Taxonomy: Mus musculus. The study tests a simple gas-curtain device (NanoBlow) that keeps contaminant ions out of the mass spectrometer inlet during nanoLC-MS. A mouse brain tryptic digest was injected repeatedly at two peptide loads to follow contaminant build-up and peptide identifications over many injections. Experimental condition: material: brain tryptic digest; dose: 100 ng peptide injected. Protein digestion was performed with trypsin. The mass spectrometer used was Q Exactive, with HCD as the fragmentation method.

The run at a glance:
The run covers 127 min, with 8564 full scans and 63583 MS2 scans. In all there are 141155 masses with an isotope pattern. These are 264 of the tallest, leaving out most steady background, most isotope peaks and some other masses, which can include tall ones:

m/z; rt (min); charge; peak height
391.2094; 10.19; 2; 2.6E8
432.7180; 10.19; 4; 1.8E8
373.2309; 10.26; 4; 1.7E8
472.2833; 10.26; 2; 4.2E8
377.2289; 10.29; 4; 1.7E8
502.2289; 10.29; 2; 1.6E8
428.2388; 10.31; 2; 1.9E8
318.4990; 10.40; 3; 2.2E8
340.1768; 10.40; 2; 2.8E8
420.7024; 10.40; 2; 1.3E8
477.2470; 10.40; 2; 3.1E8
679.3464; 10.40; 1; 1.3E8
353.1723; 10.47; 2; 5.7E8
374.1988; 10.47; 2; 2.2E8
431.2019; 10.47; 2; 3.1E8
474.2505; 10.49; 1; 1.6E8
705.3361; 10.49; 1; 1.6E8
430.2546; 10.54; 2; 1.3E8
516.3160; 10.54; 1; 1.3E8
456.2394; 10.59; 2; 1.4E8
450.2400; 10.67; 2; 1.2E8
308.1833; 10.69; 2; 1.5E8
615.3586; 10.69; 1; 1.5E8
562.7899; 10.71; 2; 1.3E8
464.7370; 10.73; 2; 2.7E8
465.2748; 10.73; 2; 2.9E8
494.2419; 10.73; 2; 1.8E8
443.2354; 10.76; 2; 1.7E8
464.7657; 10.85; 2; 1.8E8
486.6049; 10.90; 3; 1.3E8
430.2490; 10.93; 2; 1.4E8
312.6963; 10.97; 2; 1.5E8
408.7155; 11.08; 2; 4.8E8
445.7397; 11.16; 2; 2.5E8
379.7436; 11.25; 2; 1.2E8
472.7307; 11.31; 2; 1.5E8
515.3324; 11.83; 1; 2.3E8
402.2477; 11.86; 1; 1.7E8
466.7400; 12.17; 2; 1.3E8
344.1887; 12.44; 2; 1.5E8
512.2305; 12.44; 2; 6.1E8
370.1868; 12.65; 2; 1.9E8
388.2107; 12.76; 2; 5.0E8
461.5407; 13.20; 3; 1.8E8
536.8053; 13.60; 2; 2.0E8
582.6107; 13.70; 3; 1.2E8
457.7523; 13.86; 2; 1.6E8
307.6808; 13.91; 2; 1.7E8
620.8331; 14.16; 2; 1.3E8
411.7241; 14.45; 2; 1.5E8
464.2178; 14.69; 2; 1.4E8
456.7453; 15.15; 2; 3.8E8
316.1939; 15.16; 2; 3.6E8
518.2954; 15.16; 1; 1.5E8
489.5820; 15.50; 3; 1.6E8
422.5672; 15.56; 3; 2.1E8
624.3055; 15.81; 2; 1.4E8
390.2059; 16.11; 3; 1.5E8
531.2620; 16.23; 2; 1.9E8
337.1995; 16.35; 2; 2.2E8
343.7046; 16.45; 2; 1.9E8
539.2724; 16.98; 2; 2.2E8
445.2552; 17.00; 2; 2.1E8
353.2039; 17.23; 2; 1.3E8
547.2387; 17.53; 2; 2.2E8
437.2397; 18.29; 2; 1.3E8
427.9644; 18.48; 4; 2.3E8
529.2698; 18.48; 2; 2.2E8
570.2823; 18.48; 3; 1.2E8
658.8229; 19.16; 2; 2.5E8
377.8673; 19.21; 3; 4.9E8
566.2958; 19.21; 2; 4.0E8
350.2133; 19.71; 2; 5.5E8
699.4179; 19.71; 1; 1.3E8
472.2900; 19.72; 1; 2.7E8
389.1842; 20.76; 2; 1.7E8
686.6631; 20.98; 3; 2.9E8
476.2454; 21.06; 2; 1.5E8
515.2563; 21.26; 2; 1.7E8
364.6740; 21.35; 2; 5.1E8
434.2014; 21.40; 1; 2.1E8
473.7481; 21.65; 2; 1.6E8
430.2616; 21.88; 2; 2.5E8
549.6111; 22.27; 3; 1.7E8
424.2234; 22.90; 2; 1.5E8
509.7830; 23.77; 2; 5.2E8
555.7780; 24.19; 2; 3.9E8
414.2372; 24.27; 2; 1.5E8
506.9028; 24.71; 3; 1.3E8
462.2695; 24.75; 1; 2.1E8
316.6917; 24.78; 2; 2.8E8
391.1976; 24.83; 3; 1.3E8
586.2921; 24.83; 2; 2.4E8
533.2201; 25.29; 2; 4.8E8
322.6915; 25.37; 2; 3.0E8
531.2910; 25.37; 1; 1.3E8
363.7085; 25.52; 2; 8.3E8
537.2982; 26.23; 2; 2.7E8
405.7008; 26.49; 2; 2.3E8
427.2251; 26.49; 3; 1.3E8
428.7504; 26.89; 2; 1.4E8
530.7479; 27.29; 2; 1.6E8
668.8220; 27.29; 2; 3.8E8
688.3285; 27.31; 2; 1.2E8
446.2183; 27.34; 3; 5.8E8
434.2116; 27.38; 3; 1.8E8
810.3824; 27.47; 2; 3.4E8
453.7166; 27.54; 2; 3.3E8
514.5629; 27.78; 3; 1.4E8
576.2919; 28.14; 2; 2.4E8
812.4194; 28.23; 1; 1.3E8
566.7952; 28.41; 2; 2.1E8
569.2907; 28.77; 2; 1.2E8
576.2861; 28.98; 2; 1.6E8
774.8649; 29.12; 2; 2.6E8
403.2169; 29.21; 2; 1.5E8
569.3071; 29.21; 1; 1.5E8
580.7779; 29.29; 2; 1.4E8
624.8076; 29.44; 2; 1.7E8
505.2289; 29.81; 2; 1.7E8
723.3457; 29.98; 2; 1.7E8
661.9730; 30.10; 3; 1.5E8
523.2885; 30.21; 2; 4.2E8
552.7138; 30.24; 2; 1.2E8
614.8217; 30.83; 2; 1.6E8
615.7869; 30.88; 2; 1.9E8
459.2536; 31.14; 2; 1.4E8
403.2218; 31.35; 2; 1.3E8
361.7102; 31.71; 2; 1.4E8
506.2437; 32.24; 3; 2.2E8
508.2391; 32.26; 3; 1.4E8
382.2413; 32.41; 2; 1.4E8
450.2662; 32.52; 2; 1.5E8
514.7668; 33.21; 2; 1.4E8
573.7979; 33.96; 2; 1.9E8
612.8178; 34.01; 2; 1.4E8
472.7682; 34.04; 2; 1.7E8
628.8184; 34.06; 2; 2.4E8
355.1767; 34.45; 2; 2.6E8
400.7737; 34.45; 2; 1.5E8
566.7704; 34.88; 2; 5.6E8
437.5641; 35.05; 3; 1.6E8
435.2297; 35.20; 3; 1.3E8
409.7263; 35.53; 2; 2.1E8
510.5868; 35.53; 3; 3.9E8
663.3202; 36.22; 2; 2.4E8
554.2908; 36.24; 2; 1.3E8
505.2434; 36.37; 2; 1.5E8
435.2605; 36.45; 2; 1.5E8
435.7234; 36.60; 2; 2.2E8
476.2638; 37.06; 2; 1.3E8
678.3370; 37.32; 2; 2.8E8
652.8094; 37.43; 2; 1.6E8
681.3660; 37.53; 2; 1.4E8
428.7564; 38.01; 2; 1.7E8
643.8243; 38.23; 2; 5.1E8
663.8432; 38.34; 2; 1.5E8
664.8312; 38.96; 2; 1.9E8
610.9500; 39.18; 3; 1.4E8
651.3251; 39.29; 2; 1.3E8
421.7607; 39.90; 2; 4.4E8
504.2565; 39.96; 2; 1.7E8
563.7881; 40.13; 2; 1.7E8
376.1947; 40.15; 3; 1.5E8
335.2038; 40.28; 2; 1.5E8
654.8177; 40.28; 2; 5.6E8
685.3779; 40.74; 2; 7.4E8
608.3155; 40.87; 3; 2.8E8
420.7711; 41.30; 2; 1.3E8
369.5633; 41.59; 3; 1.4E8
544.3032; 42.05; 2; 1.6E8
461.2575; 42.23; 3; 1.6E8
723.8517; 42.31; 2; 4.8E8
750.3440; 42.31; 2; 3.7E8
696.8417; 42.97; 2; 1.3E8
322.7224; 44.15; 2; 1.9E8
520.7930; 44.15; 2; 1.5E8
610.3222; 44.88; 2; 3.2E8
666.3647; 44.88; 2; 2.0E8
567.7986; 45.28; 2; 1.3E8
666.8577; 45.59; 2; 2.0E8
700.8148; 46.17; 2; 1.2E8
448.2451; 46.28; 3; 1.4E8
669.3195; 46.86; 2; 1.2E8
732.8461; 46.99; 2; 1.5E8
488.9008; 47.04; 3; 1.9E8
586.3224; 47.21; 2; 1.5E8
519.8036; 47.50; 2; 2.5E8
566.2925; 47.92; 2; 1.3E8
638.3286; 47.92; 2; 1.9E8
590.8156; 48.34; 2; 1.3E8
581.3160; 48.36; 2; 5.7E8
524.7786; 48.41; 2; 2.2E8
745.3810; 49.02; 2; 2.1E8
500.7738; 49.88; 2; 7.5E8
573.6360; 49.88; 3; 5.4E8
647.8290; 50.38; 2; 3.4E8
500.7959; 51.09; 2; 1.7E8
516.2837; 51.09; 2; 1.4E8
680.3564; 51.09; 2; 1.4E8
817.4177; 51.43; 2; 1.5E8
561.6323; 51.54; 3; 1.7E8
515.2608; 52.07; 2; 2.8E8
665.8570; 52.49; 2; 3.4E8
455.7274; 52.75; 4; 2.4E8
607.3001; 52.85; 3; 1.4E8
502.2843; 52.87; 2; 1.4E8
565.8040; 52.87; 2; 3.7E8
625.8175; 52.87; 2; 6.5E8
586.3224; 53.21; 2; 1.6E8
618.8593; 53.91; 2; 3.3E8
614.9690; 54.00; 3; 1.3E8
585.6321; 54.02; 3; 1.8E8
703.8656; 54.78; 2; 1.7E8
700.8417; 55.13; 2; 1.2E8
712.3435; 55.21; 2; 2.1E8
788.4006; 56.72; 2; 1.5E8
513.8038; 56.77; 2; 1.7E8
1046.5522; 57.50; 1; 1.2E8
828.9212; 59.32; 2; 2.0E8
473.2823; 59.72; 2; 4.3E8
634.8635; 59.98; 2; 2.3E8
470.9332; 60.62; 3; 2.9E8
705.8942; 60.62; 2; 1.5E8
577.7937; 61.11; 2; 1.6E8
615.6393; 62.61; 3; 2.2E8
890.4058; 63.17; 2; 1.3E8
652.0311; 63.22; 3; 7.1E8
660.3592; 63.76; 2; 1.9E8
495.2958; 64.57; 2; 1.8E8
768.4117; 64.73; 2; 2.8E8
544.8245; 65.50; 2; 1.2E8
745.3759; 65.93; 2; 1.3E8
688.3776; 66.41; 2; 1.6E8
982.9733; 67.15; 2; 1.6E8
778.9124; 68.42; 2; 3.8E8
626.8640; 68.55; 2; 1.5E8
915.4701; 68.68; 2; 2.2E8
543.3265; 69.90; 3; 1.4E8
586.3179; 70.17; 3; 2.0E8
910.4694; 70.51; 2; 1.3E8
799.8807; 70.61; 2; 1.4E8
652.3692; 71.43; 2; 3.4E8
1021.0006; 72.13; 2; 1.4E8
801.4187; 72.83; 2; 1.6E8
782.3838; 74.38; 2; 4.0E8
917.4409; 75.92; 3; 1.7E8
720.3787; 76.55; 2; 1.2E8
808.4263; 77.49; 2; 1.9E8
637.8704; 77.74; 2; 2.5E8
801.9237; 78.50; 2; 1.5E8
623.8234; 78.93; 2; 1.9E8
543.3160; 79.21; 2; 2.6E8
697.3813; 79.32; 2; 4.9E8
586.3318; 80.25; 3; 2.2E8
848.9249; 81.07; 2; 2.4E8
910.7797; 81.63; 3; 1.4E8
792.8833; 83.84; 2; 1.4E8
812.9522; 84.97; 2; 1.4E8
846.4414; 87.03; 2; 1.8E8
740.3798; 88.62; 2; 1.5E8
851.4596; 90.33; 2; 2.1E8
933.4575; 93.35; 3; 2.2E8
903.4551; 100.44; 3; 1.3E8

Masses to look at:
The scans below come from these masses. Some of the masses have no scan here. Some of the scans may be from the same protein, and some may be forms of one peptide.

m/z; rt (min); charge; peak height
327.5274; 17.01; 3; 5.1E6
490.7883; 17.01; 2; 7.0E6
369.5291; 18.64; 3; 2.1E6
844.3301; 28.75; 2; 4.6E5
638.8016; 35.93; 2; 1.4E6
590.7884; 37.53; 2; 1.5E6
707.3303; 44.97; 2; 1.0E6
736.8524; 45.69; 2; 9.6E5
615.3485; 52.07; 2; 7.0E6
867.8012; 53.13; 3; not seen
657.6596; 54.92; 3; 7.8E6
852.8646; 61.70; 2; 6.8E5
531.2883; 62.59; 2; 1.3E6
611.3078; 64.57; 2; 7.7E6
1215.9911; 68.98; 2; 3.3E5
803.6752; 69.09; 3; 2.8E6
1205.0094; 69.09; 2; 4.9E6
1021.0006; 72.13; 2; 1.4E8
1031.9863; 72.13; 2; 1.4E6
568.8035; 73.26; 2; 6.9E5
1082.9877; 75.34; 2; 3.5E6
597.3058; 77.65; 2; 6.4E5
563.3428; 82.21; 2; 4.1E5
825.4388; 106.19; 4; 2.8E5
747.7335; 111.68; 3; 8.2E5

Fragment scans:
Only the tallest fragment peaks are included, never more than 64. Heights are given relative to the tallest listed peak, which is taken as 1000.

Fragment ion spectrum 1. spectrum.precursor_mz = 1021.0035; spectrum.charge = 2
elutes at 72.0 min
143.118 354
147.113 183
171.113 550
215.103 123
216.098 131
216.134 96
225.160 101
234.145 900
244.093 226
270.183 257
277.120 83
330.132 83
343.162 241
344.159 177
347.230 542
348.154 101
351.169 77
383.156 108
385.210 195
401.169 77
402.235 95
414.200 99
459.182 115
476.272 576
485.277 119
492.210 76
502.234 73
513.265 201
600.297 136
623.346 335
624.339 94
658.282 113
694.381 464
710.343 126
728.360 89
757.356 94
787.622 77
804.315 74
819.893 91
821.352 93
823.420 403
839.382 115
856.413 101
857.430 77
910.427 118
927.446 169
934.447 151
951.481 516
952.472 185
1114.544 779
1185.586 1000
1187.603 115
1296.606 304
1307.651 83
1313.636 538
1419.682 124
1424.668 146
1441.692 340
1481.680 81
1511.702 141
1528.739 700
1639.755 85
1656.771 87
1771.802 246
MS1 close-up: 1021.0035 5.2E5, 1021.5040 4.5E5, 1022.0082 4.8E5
Ion assignments:
a(2): 143.118
y(1): 147.113
b(2): 171.113
internal-VD: 215.103
internal-QS: 216.098
y(2)-H2O: 216.134
y(2): 234.145
internal-DQ: 244.093
b(3): 270.183
internal-FE: 277.120
internal-VDQ: 343.162
internal-QSQ: 344.159
y(3): 347.230
internal-EAF: 348.154
b(4): 385.210
internal-DQSQ: 459.182
y(4): 476.272
internal-AYQE: 492.210
b(5): 513.265
b(6): 600.297
y(5): 623.346
y(6): 694.381
b(7)-H2O: 710.343
b(7): 728.360
y(14)-H2O²⁺: 819.893
y(7): 823.420
b(8)-NH3: 839.382
b(8): 856.413
b(9)-NH3: 910.427
b(9): 927.446
y(8)-NH3: 934.447
y(8): 951.481
y(9): 1114.544
y(10): 1185.586
y(11)-NH3: 1296.606
y(11): 1313.636
y(12)-NH3: 1424.668
y(12): 1441.692
y(13)-NH3: 1511.702
y(13): 1528.739
y(14)-NH3: 1639.755
y(14): 1656.771
y(15): 1771.802
Suggested sequence: GIVDQSQQAYQEAFEISK (prob. 99%)
From: 14-3-3 protein zeta/delta (Ywhaz, P63101)

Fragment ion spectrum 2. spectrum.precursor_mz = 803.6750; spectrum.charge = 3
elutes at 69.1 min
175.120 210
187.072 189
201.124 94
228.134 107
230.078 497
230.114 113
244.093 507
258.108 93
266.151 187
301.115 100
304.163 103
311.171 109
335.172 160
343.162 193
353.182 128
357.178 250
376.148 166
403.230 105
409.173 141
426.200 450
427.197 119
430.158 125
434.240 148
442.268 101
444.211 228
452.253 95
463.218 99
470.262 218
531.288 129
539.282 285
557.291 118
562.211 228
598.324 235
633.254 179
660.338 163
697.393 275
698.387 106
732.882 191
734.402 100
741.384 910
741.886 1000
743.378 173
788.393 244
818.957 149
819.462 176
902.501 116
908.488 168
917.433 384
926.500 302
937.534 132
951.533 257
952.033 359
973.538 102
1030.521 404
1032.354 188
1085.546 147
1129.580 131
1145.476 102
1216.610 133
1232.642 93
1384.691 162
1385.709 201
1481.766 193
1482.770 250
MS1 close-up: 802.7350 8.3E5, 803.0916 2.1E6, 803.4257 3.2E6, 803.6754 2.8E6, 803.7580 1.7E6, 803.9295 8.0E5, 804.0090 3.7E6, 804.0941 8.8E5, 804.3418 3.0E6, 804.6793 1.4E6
Ion assignments:
b(2): 230.078
y(2)-H2O: 244.093
internal-EAG: 258.108
y(3)-H2O: 301.115
b(3): 343.162
y(4): 376.148
b(4)-H2O: 426.200
internal-QGDE: 430.158
internal-NLTL: 442.268
b(4): 444.211
b(5)-H2O: 539.282
b(5): 557.291
y(6): 562.211
y(7): 633.254
b(6): 743.378
Suggested sequence: DNLTLWTSDTQGDEAEAGEGGEN (prob. 90%)
From: 14-3-3 protein zeta/delta (Ywhaz, P63101)

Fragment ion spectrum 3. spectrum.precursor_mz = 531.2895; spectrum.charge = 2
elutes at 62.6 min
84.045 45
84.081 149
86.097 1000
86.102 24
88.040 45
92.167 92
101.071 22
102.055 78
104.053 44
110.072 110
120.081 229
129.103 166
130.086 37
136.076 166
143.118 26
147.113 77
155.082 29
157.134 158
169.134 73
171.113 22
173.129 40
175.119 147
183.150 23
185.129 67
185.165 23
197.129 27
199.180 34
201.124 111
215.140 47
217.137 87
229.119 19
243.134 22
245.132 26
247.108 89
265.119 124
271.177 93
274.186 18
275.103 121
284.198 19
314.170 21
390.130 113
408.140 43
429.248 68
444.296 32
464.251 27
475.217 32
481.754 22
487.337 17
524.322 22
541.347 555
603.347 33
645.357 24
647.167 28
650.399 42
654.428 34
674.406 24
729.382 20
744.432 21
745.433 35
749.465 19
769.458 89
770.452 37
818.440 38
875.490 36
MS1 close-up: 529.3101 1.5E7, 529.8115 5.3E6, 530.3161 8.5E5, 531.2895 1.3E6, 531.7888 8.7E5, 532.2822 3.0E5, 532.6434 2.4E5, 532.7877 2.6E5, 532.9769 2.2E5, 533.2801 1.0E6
Ion assignments:
Imm-E-H2O: 84.045
Imm-L/I: 86.097
Imm-D: 88.040
a(1): 102.055
Imm-Y: 136.076
internal-GL-CO: 143.118
internal-PG: 155.082
internal-GL: 171.113
y(1): 175.119
internal-DI-CO: 201.124
internal-DI: 229.119
a(2): 265.119
y(5)²⁺: 271.177
y(2): 274.186
b(2)-H2O: 275.103
b(3)-H2O: 390.130
b(3): 408.140
y(4): 444.296
y(5)-NH3: 524.322
y(5): 541.347
y(6): 654.428
y(7): 769.458
Suggested sequence: EYDIPGLVR (prob. 99%)
From: Tyrosine-protein phosphatase non-receptor type 5 (Ptpn5, P54830)

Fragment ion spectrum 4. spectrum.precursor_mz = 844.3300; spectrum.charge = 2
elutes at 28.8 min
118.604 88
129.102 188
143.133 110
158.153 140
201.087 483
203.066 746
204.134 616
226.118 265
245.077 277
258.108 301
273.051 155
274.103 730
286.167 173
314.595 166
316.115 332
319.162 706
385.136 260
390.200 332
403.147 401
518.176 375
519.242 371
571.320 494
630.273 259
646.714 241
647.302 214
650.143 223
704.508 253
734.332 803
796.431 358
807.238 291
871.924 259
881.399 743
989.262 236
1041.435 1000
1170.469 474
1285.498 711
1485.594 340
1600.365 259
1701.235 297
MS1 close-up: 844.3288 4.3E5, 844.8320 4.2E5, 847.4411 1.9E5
Ion assignments:
y(1)-H2O: 129.102
internal-AE: 201.087
b(2): 203.066
y(2): 204.134
internal-ED: 245.077
internal-QE: 258.108
b(3): 274.103
internal-DAE: 316.115
y(3): 319.162
b(4)-H2O: 385.136
y(4): 390.200
b(4): 403.147
b(5): 518.176
y(5): 519.242
y(6)-NH3: 630.273
y(6): 647.302
y(7): 734.332
b(7): 807.238
y(8): 881.399
y(9): 1041.435
y(10): 1170.469
y(11): 1285.498
y(13): 1485.594
Suggested sequence: SDAEDEC(+57.02)FSQEADGK (prob. 99%)
From: Phosphatidylinositol 4-kinase alpha (Pi4ka, E9Q3L2)

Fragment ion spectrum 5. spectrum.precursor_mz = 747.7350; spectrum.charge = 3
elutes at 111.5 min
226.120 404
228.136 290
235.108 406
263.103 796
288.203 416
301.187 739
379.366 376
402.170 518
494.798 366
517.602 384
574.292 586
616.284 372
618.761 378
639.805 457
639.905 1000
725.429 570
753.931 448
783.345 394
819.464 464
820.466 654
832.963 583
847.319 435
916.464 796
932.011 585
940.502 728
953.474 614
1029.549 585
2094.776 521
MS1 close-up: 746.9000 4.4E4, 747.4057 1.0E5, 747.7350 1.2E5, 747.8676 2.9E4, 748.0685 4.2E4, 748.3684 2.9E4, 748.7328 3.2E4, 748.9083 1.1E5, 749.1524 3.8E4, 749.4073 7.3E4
Ion assignments:
a(2): 235.108
b(2): 263.103
y(5): 574.292
y(13)²⁺: 753.931
y(15)²⁺: 832.963
y(17)²⁺: 940.502
y(8): 953.474
Suggested sequence: FDVNTSAVQ(+0.98)VLIEHIGNLDR (prob. 70%) / FDVNTSAVQVLIEHIGNLDR picked at isotope +1 (prob. 5%) / something else (prob. 25%)
Either deamidation, or the instrument picked a heavier isotope.
From: Clathrin heavy chain 1 (Cltc, Q68FD5), if the peptide is right

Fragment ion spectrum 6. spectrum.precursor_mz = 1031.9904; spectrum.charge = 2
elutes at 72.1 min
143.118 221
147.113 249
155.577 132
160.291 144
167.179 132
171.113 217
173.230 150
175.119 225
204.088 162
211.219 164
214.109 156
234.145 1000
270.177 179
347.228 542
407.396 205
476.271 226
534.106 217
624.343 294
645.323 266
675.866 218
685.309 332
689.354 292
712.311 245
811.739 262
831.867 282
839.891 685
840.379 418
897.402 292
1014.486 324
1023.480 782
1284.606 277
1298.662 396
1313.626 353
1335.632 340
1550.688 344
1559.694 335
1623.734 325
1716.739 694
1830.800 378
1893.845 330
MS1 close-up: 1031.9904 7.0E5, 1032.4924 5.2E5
Compared with scan 1, this peptide measures about 21.97 Da heavier. Shared peaks include scan 1's b(2), b(3), y(1), y(2) and y(3). Shifted by that mass: that scan's y(5) to 645.323, y(11) to 1335.632, y(13) to 1550.688.
Ion assignments:
a(2): 143.118
y(1): 147.113
b(2): 171.113
y(2): 234.145
b(3): 270.177
y(3): 347.228
y(5): 645.323
y(14)²⁺: 839.891
y(15)²⁺: 897.402
parent-NH3²⁺: 1023.480
y(11): 1335.632
y(13): 1550.688
b(15): 1716.739
Suggested sequence: GIVDQSQQAYQEAFEISK + a sodium ion in place of a proton (+21.982 Da) (site open) (prob. 90%)
From: 14-3-3 protein zeta/delta (Ywhaz, P63101)

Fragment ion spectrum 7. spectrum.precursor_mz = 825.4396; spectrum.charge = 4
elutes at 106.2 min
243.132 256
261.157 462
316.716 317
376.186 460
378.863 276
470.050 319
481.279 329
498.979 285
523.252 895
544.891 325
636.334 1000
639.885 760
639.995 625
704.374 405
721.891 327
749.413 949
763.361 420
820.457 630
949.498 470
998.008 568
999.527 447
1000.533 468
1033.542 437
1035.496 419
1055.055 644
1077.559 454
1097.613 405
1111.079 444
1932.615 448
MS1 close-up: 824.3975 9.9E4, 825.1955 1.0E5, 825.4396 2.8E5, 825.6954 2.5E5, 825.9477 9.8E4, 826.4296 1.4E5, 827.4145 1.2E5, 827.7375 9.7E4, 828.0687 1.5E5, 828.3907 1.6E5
Ion assignments:
internal-LE: 243.132
y(2): 261.157
y(3): 376.186
y(4): 523.252
y(5): 636.334
y(6): 749.413
y(7): 820.457
y(8): 949.498
b(17)²⁺: 998.008
y(9): 1077.559
b(19)²⁺: 1111.079
Suggested sequence: SIVDYKPSLDLLEQQHQLIQEALIFDNK picked at isotope +1 (prob. 30%) / SIVDYKPSLDLLEQQHQ(+0.98)LIQEALIFDNK (prob. 20%) / SIVDYKPSLDLLEQQ(+0.98)HQLIQEALIFDNK (prob. 15%) / SIVDYKPSLDLLEQ(+0.98)QHQLIQEALIFDNK (prob. 15%) / something else (prob. 20%)
From: Alpha-actinin-4 (Actn4, P57780), if the peptide is right

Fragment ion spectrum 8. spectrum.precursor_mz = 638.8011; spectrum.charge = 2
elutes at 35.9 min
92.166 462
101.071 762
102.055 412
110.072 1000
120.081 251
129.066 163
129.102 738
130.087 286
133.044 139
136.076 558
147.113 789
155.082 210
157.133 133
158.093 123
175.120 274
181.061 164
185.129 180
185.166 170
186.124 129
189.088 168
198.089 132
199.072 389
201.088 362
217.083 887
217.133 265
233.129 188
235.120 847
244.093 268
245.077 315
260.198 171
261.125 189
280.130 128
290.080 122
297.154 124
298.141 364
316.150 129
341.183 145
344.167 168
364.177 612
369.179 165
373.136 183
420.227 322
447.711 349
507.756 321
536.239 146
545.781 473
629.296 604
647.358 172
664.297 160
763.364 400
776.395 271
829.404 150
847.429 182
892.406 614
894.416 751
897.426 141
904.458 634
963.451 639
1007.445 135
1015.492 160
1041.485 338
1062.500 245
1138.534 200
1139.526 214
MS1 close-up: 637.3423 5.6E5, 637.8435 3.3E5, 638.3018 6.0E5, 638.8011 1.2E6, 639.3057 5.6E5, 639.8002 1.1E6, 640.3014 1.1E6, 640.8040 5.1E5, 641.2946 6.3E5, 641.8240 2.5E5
Ion assignments:
Imm-Q: 101.071
Imm-E: 102.055
y(1)-H2O: 129.102
y(1)-NH3: 130.087
Imm-C(cam): 133.044
y(1): 147.113
a(2): 217.083
b(2): 245.077
y(2): 260.198
b(3): 373.136
y(3): 420.227
y(9)-H2O²⁺: 507.756
y(5): 647.358
y(6): 776.395
y(7): 847.429
y(8): 904.458
y(9)-NH3: 1015.492
Suggested sequence: DEQGAENLC(+57.02)IK (prob. 99%)
From: Phosphatidylinositol 4-kinase alpha (Pi4ka, E9Q3L2)
Probably co-isolated: ESVAEVQEMEK, 2+, precursor 639.80. Ions: b(3) 316.150, y(4) 536.239, y(5) 664.297, y(6) 763.364, y(7) 892.406, y(8) 963.451

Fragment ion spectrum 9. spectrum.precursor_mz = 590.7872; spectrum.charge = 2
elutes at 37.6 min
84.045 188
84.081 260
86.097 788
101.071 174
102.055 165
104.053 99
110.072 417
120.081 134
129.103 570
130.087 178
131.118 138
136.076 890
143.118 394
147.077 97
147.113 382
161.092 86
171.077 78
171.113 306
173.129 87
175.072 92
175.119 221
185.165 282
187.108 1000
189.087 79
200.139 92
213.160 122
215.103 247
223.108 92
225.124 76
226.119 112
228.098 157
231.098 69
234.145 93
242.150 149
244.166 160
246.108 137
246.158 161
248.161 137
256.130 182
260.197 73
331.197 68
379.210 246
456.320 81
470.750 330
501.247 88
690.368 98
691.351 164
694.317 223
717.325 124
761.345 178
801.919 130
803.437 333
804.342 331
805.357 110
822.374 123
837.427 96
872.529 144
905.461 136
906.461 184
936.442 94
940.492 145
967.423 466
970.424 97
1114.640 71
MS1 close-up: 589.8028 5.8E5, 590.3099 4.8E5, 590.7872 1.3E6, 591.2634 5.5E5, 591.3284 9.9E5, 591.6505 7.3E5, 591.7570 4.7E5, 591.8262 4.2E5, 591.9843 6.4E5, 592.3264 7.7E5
Ion assignments:
Imm-E-H2O: 84.045
Imm-L/I: 86.097
Imm-Q: 101.071
Imm-E: 102.055
Imm-F: 120.081
a(2): 161.092
b(2)-H2O: 171.077
y(1): 175.119
b(2): 189.087
b(3)-H2O: 228.098
b(3): 246.108
y(2): 246.158
y(6): 694.317
y(7): 822.374
Suggested sequence: TSGLQGEFDAR (prob. 99%)
From: Endoplasmic reticulum metallopeptidase 1 (Ermp1, Q3UVK0)

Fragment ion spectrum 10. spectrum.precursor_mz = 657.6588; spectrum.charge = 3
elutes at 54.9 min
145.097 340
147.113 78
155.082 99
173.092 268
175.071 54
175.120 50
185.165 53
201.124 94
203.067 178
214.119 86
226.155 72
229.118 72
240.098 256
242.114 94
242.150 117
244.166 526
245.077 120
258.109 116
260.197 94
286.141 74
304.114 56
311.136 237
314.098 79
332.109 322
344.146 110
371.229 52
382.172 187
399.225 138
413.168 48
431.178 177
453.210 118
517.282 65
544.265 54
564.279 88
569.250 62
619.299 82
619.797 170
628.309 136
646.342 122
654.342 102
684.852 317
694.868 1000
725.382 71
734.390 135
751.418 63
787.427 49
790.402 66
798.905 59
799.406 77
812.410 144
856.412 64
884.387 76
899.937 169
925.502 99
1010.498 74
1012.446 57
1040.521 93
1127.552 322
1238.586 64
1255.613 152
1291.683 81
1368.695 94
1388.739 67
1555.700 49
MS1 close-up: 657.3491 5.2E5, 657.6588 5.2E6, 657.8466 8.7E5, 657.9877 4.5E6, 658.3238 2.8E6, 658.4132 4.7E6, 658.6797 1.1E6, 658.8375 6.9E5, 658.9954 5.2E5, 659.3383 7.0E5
Ion assignments:
a(2): 145.097
y(1): 147.113
b(2)-H2O: 155.082
b(2): 173.092
internal-SD-CO: 175.071
internal-LS: 201.124
internal-SD: 203.067
y(2)-H2O: 226.155
internal-EV: 229.118
b(3)-H2O: 242.114
internal-LQ: 242.150
y(2): 244.166
internal-DE: 245.077
internal-TSD: 304.114
internal-SDE-H2O: 314.098
internal-SDE: 332.109
internal-DEV: 344.146
internal-SDEV: 431.178
y(4): 517.282
y(10)²⁺: 564.279
y(11)-H2O²⁺: 619.299
y(11)-NH3²⁺: 619.797
y(11)²⁺: 628.309
y(5): 654.342
y(12)²⁺: 684.852
y(6): 725.382
y(13)²⁺: 734.390
y(14)-NH3²⁺: 790.402
y(14)²⁺: 798.905
y(14)²⁺+i: 799.406
y(7): 812.410
y(16)²⁺: 899.937
y(8): 925.502
y(9): 1040.521
y(10): 1127.552
y(11)-NH3: 1238.586
y(11): 1255.613
y(12): 1368.695
Suggested sequence: ATSDEVLQSDLSAHC(+57.02)IPK (prob. 99%)
From: Protein phosphatase 1E (Ppm1e, Q80TL0)

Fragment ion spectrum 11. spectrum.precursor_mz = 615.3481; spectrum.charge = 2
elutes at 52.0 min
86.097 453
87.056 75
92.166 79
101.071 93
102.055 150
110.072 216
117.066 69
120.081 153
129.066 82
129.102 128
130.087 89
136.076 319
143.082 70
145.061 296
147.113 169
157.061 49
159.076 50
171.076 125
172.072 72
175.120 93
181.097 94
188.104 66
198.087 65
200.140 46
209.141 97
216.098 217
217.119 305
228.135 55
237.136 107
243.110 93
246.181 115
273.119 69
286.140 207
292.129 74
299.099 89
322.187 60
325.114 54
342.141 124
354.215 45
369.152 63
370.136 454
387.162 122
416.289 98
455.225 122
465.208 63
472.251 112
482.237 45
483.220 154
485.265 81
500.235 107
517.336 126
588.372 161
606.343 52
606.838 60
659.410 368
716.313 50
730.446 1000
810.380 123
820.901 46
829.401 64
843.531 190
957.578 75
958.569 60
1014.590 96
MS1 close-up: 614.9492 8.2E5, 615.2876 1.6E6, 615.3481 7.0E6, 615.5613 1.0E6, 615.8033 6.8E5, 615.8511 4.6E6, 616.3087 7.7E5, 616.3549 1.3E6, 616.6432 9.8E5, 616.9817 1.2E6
Ion assignments:
Imm-L/I: 86.097
Imm-N: 87.056
internal-GA-CO: 101.071
a(2): 117.066
internal-GA: 129.066
y(1)-H2O: 129.102
y(1)-NH3: 130.087
internal-AA: 143.082
b(2): 145.061
y(1): 147.113
internal-TG: 159.076
internal-GN: 172.072
a(3): 188.104
b(3)-H2O: 198.087
internal-NI-CO: 200.140
b(3): 216.098
internal-NI: 228.135
internal-AGN: 243.110
y(2): 246.181
b(4): 273.119
b(5)-H2O: 369.152
b(5)-NH3: 370.136
b(5): 387.162
y(4): 416.289
b(6)-H2O: 482.237
b(6)-NH3: 483.220
y(5): 517.336
y(6): 588.372
parent-H2O²⁺: 606.343
parent-NH3²⁺: 606.838
y(7): 659.410
y(8): 730.446
y(9): 843.531
y(10): 957.578
y(11): 1014.590
Suggested sequence: SGAGNIAAATGLVK (prob. 99%)
From: Beta-synuclein (Sncb, Q91ZZ3)

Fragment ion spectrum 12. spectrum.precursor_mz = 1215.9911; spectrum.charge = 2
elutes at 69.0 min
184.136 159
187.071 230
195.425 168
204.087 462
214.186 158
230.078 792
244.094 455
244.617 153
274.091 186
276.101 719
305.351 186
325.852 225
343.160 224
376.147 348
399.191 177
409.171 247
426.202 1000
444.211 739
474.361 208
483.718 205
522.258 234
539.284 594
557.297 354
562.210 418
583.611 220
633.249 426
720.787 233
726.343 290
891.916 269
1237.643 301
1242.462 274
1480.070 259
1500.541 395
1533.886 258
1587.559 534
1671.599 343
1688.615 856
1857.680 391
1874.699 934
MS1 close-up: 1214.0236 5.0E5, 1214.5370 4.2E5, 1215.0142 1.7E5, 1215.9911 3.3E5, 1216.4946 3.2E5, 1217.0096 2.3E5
Ion assignments:
internal-GE: 187.071
b(2): 230.078
y(2)-H2O: 244.094
b(3): 343.160
y(4): 376.147
b(4)-H2O: 426.202
b(4): 444.211
b(5)-H2O: 539.284
b(5): 557.297
y(6): 562.210
y(7): 633.249
b(6)-NH3: 726.343
y(15): 1500.541
y(16): 1587.559
y(17)-NH3: 1671.599
y(17): 1688.615
y(18)-NH3: 1857.680
y(18): 1874.699
Suggested sequence: DNLTLWTSDTQGDEAEAGEGGEN and a sodium ion in place of a proton (+21.982 Da), position not fixed by the fragments (prob. 40%) / something else (prob. 60%)
From: 14-3-3 protein zeta/delta (Ywhaz, P63101), if the peptide is right

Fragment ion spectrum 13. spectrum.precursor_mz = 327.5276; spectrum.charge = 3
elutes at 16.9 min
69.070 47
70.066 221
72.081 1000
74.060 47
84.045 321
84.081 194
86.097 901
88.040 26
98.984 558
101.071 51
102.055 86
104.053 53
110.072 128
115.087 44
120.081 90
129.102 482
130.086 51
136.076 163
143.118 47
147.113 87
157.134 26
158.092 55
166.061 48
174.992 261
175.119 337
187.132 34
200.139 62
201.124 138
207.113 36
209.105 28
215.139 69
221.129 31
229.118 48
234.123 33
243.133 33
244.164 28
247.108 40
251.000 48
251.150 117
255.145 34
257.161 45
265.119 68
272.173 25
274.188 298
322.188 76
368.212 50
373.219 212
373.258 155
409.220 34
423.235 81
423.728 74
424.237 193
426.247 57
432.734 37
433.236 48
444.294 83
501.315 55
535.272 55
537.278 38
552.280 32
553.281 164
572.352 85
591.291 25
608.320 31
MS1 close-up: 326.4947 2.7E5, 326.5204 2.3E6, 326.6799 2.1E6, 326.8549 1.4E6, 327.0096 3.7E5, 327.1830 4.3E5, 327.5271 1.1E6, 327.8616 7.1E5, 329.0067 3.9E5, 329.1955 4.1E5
Ion assignments:
Imm-V: 72.081
Imm-Q-NH3: 84.045
Imm-L/I: 86.097
Imm-Q: 101.071
Imm-H: 110.072
y(1)-NH3: 158.092
y(1): 175.119
y(3)²⁺: 187.132
internal-HA: 209.105
b(2): 251.150
y(2)-NH3: 257.161
y(2): 274.188
b(3): 322.188
y(3): 373.258
b(4): 409.220
y(4): 444.294
b(5): 537.278
y(5): 572.352
b(6)-NH3: 591.291
b(6): 608.320
Suggested sequence: IHASQAVVR (prob. 99%)
From: Cell adhesion molecule 4 (Cadm4, Q8R464)

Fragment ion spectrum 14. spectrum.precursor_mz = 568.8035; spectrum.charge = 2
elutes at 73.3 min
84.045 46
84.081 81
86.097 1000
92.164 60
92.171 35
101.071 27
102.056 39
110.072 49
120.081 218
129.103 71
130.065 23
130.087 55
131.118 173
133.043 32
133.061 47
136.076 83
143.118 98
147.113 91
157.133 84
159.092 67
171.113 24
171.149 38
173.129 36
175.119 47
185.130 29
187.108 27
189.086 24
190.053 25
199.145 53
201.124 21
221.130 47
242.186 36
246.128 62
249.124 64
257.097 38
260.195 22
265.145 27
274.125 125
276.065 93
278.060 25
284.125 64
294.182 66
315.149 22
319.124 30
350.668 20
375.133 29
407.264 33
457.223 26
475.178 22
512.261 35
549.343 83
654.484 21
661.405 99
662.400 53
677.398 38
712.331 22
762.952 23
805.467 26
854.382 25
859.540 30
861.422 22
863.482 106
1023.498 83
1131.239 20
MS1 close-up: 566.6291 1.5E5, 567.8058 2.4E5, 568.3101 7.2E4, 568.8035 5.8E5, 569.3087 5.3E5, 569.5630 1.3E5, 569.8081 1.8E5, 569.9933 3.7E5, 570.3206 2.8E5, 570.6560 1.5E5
Ion assignments:
Imm-Q-NH3: 84.045
Imm-K-NH3: 84.081
Imm-L/I: 86.097
Imm-Q: 101.071
Imm-F: 120.081
y(1)-H2O: 129.103
y(1)-NH3: 130.087
Imm-C(cam): 133.043
y(1): 147.113
internal-AI-CO: 157.133
Imm-W: 159.092
internal-AI: 185.130
a(2): 246.128
b(2): 274.125
y(2): 294.182
internal-WQ: 315.149
y(3): 407.264
internal-WQAA: 457.223
internal-C(+57.02)WQ: 475.178
y(8)²⁺: 512.261
y(5): 549.343
y(6): 677.398
b(6)-H2O: 712.331
y(7): 863.482
y(8): 1023.498
Suggested sequence: IC(+57.02)WQAAIFK (prob. 99%)
From: Phosphatidylinositol 4-kinase alpha (Pi4ka, E9Q3L2)

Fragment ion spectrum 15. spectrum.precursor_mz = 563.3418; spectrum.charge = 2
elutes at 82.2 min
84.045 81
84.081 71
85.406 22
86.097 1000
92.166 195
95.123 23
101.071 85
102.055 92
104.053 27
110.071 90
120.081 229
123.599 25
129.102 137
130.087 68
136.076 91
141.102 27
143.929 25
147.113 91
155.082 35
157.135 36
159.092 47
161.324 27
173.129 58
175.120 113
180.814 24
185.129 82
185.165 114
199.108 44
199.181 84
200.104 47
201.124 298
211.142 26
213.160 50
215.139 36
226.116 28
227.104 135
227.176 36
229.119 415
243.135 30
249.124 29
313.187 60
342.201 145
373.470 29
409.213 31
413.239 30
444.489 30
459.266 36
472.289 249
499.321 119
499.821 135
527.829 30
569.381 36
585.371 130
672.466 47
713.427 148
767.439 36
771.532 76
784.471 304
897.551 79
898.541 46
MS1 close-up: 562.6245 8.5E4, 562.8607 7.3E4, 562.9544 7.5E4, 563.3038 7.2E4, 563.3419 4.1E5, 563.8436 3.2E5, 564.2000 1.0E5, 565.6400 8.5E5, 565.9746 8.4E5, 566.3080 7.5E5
Ion assignments:
Imm-Q-NH3: 84.045
Imm-L/I: 86.097
Imm-Q: 101.071
internal-LA-CO: 157.135
y(1): 175.120
internal-LA: 185.129
internal-LL-CO: 199.181
internal-AQ: 200.104
a(2): 201.124
internal-LP: 211.142
internal-LL: 227.176
b(2): 229.119
internal-LAQ: 313.187
b(3): 342.201
b(4): 413.239
y(4): 472.289
y(5): 585.371
y(6): 713.427
y(7)-NH3: 767.439
y(7): 784.471
y(8): 897.551
Suggested sequence: DLLAQLPSLR (prob. 99%)
From: Trophoblast glycoprotein (Tpbg, Q9Z0L0)

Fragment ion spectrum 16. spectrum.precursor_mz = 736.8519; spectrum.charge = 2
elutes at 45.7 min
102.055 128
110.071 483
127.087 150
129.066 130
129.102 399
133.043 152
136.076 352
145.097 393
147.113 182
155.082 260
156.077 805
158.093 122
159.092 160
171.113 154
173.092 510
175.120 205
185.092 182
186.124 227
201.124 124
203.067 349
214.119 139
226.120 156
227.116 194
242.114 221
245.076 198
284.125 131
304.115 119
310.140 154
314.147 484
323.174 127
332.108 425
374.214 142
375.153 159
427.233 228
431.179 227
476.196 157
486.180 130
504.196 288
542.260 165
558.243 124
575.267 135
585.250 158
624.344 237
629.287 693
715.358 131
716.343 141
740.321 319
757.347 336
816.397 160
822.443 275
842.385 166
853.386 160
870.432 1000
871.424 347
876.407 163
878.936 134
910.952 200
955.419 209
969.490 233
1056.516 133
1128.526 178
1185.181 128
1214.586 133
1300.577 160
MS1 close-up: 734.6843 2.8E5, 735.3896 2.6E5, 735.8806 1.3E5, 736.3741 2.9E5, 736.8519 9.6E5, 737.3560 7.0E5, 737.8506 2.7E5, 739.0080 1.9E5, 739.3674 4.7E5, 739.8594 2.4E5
Against scan 10, this peptide measures about 498.27 Da lighter. Recurring here: scan 10's b(2). Shifted by that mass: that scan's y(5) to 156.077 (y(1) here), y(6) to 227.116 (y(2) here), y(7) to 314.147 (y(3) here), y(8) to 427.233 (y(4) here), y(9) to 542.260 (y(5) here).
Ion assignments:
Imm-E: 102.055
Imm-H: 110.071
a(2): 145.097
b(2)-H2O: 155.082
y(1): 156.077
b(2): 173.092
internal-LS: 201.124
internal-SD: 203.067
y(2): 227.116
b(3)-H2O: 242.114
internal-DE: 245.076
internal-TSD: 304.115
y(3): 314.147
internal-SDE: 332.108
b(4): 375.153
y(4): 427.233
internal-SDEV: 431.179
a(5): 476.196
b(5)-H2O: 486.180
b(5): 504.196
y(5): 542.260
b(6)-H2O: 585.250
y(6): 629.287
b(7): 716.343
y(7)-NH3: 740.321
y(7): 757.347
y(8): 870.432
y(9): 969.490
y(12): 1300.577
Suggested sequence: ATSDEVLQSDLSAH (prob. 99%)
From: Protein phosphatase 1E (Ppm1e, Q80TL0)

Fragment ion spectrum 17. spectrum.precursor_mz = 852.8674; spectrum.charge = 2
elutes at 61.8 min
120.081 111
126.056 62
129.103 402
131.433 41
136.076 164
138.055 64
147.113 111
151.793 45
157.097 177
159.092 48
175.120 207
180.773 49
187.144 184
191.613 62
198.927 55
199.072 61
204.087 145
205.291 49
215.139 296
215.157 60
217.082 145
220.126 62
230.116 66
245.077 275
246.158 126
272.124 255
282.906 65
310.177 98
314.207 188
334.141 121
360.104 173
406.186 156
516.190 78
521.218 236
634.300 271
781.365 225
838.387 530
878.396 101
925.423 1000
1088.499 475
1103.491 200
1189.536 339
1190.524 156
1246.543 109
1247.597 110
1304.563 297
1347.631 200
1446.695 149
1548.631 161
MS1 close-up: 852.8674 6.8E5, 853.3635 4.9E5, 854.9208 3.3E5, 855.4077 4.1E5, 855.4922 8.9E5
Ion assignments:
Imm-F: 120.081
a(2): 129.103
Imm-Y: 136.076
b(2): 157.097
y(1): 175.120
internal-DT-H2O: 199.072
internal-DT: 217.082
internal-N(+0.98)E: 245.077
y(2): 246.158
b(3): 272.124
internal-N(+0.98)ED: 360.104
y(3): 406.186
b(5): 516.190
y(4): 521.218
y(5): 634.300
y(6): 781.365
y(7): 838.387
y(8): 925.423
y(10): 1189.536
y(11): 1304.563
y(13): 1548.631
Suggested sequence: GVN(+0.98)EDTYSGFLDC(+57.02)AR (prob. 99%)
From: Mitochondrial glutamate carrier 1 (Slc25a22, Q9D6M3)

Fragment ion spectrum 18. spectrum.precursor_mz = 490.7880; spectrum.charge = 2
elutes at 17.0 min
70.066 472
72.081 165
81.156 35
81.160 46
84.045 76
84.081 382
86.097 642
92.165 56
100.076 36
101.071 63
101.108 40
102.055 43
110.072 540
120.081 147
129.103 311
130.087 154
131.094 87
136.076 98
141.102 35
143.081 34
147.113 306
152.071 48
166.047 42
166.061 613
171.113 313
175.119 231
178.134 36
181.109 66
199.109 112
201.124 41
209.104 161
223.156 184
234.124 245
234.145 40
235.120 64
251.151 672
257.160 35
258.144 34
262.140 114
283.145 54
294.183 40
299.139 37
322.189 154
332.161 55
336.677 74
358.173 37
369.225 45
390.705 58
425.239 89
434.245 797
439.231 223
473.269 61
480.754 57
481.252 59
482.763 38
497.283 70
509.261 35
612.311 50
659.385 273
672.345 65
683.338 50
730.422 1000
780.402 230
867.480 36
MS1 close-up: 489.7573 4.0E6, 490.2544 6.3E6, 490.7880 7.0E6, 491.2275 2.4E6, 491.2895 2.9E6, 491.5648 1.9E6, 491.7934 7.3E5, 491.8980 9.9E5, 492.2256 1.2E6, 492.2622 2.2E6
The same neutral mass as scan 13, at another charge and at about the same time. Recurring here: that scan's b(2), b(3) and y(1).
Ion assignments:
Imm-V: 72.081
Imm-Q-NH3: 84.045
Imm-L/I: 86.097
Imm-Q: 101.071
Imm-H: 110.072
internal-AV: 171.113
y(1): 175.119
internal-HA-CO: 181.109
internal-HA: 209.104
a(2): 223.156
b(2): 251.151
y(2)-NH3: 257.160
b(3): 322.189
internal-ASQA: 358.173
y(8)-H2O²⁺: 425.239
y(8)²⁺: 434.245
y(6): 659.385
y(7): 730.422
y(8): 867.480
Suggested sequence: IHASQAVVR (prob. 90%)
From: Cell adhesion molecule 4 (Cadm4, Q8R464)

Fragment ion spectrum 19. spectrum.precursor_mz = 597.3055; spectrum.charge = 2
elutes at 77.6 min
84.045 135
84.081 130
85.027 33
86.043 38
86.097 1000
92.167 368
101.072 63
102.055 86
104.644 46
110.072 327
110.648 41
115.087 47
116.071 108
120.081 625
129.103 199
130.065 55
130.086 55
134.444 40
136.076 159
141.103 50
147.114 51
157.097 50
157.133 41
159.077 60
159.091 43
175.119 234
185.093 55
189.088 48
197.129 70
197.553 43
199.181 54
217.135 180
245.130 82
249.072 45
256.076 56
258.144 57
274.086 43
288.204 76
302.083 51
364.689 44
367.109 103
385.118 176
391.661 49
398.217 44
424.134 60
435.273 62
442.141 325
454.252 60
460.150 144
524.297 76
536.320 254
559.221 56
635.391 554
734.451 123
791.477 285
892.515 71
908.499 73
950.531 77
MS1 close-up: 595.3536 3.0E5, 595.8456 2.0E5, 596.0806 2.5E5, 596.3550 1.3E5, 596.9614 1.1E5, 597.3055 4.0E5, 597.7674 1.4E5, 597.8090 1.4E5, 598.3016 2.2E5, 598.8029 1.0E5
Ion assignments:
Imm-L/I: 86.097
Imm-F: 120.081
internal-GV-CO: 129.103
internal-GV: 157.097
internal-GT: 159.077
y(1): 175.119
internal-TGV: 258.144
a(3): 274.086
y(2): 288.204
b(3): 302.083
b(4)-H2O: 385.118
y(3): 435.273
b(5)-H2O: 442.141
b(5): 460.150
y(4): 536.320
b(6): 559.221
y(5): 635.391
y(6): 734.451
y(7): 791.477
y(8): 892.515
Suggested sequence: C(+39.99)GTTGVVTFIR (prob. 70%) / something else (prob. 30%)
From: Protein phosphatase 1E (Ppm1e, Q80TL0), if the peptide is right

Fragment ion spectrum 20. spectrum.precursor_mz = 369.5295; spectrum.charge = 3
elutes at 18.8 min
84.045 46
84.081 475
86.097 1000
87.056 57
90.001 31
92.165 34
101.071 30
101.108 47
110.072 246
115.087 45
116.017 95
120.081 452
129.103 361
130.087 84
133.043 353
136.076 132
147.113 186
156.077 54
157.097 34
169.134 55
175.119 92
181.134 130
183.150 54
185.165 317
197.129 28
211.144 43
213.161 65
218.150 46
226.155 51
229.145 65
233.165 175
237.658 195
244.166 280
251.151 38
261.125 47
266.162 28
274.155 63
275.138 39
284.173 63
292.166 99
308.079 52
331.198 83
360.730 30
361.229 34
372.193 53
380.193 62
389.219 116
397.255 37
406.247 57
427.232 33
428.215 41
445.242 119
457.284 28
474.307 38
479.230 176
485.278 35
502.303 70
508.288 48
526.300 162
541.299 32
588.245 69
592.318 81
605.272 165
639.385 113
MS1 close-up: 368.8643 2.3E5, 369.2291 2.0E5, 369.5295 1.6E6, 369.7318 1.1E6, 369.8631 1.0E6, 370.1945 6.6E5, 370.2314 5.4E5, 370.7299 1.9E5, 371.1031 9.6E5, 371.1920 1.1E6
Ion assignments:
Imm-K-NH3: 84.081
Imm-L/I: 86.097
Imm-N: 87.056
a(1): 101.108
y(1)-H2O: 129.103
y(1)-NH3: 130.087
Imm-C(cam): 133.043
Imm-Y: 136.076
y(1): 147.113
y(3)-H2O²⁺: 157.097
y(2)-H2O: 226.155
y(2): 244.166
b(2)-H2O: 274.155
b(2)-NH3: 275.138
b(2): 292.166
y(3): 331.198
b(3)-NH3: 372.193
b(3): 389.219
y(4)-H2O: 427.232
y(4)-NH3: 428.215
y(4): 445.242
a(4): 474.307
b(4)-NH3: 485.278
b(4): 502.303
y(5)-NH3: 588.245
y(5): 605.272
Suggested sequence: KYPIC(+57.02)NSPK (prob. 99%)
From: Receptor-type tyrosine-protein phosphatase zeta (Ptprz1, B9EKR1)

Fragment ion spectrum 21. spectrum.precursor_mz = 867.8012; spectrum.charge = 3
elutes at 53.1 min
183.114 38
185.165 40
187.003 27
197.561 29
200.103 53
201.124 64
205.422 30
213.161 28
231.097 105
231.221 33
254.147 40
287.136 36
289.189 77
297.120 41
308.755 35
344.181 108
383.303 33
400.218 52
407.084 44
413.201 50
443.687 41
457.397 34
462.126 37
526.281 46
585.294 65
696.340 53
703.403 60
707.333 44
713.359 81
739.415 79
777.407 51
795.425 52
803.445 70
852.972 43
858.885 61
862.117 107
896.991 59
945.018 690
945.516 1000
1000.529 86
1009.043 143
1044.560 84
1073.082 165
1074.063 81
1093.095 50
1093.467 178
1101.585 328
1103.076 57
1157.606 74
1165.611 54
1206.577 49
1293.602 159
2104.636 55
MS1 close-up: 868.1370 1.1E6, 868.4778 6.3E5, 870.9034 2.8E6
Ion assignments:
b(2)-H2O: 183.114
internal-AQ: 200.103
b(2): 201.124
b(3)-H2O: 254.147
internal-SAQ: 287.136
b(4): 400.218
internal-PSVE: 413.201
b(7): 585.294
b(8)-NH3: 696.340
y(13)²⁺: 703.403
b(8): 713.359
y(23)³⁺: 777.407
y(15)²⁺: 803.445
y(16)²⁺: 852.972
parent-NH3³⁺: 862.117
y(18)²⁺: 945.018
y(18)²⁺+i: 945.516
y(19)-NH3²⁺: 1000.529
y(19)²⁺: 1009.043
y(20)²⁺: 1044.560
y(21)²⁺: 1073.082
y(22)²⁺: 1101.585
y(23)²⁺: 1165.611
Suggested sequence: LSAQGGAQPSVEAPAPPRPTATQLTR (prob. 90%)
From: Mitochondrial glutamate carrier 1 (Slc25a22, Q9D6M3)

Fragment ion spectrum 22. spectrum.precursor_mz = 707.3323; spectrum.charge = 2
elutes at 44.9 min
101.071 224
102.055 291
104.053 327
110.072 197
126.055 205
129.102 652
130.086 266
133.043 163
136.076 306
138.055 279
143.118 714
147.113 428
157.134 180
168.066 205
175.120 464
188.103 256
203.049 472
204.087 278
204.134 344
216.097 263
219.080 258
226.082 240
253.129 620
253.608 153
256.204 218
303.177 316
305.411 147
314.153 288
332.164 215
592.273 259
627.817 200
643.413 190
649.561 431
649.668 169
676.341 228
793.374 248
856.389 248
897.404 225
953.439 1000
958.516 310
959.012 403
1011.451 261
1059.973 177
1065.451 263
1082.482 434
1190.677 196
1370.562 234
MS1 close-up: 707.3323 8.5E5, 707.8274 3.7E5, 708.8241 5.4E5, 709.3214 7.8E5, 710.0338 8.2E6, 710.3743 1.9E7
Ion assignments:
Imm-Q: 101.071
Imm-M: 104.053
y(1): 175.120
b(2): 219.080
y(2): 303.177
b(3)-H2O: 314.153
b(3): 332.164
y(5): 592.273
y(8): 897.404
y(9): 1011.451
y(10)-NH3: 1065.451
y(10): 1082.482
Suggested sequence: MSLANTGFSSDQR (prob. 99%)
From: Ras-specific guanine nucleotide-releasing factor 1 (Rasgrf1, P27671)

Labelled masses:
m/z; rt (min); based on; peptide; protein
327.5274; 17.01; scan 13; IHASQAVVR; Cadm4
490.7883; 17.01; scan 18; IHASQAVVR; Cadm4
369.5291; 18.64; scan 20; KYPIC(+57.02)NSPK; Ptprz1
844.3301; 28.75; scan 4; SDAEDEC(+57.02)FSQEADGK; Pi4ka
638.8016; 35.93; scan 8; DEQGAENLC(+57.02)IK; Pi4ka
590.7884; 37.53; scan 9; TSGLQGEFDAR; Ermp1
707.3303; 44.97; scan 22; MSLANTGFSSDQR; Rasgrf1
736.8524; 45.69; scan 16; ATSDEVLQSDLSAH; Ppm1e
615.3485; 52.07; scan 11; SGAGNIAAATGLVK; Sncb
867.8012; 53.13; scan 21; LSAQGGAQPSVEAPAPPRPTATQLTR; Slc25a22
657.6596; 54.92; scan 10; ATSDEVLQSDLSAHC(+57.02)IPK; Ppm1e
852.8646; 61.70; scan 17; GVN(+0.98)EDTYSGFLDC(+57.02)AR; Slc25a22
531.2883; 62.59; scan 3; EYDIPGLVR; Ptpn5
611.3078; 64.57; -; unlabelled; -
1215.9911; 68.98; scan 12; DNLTLWTSDTQGDEAEAGEGGEN plus a sodium ion in place of a proton (+21.982 Da), site not determined (only a guess); Ywhaz, if the peptide is right
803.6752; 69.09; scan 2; DNLTLWTSDTQGDEAEAGEGGEN; Ywhaz
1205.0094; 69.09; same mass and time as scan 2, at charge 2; DNLTLWTSDTQGDEAEAGEGGEN; Ywhaz
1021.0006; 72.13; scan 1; GIVDQSQQAYQEAFEISK; Ywhaz
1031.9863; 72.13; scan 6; GIVDQSQQAYQEAFEISK and a sodium ion in place of a proton (+21.982 Da), position not fixed by the fragments; Ywhaz
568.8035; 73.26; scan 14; IC(+57.02)WQAAIFK; Pi4ka
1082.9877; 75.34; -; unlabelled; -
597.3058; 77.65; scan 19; C(+39.99)GTTGVVTFIR (uncertain); Ppm1e, if the peptide is right
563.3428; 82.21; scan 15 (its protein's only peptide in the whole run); DLLAQLPSLR; Tpbg (rests on one peptide)
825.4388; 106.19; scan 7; SIVDYKPSLDLLEQQHQLIQEALIFDNK picked at isotope +1 (only a guess); Actn4, if the peptide is right
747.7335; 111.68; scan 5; FDVNTSAVQ(+0.98)VLIEHIGNLDR (uncertain); Cltc, if the peptide is right

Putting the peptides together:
- Scans 1, 2 and 6: 2 peptides of 14-3-3 protein zeta/delta (Ywhaz, P63101). These scans cover residues 140-157 and 223-245 of its 245 residues. Scan 12 may belong here too.
- Scans 4, 8 and 14: 3 peptides of Phosphatidylinositol 4-kinase alpha (Pi4ka, E9Q3L2). These scans cover residues 454-464, 1829-1843 and 1845-1853 of its 2105 residues.
- Scans 10 and 16: 2 peptides of Protein phosphatase 1E (Ppm1e, Q80TL0). These scans cover residues 165-182 of its 749 residues. Scan 19 may belong here too.
- Scans 17 and 21: 2 peptides of Mitochondrial glutamate carrier 1 (Slc25a22, Q9D6M3). These scans cover residues 150-175 and 259-273 of its 323 residues.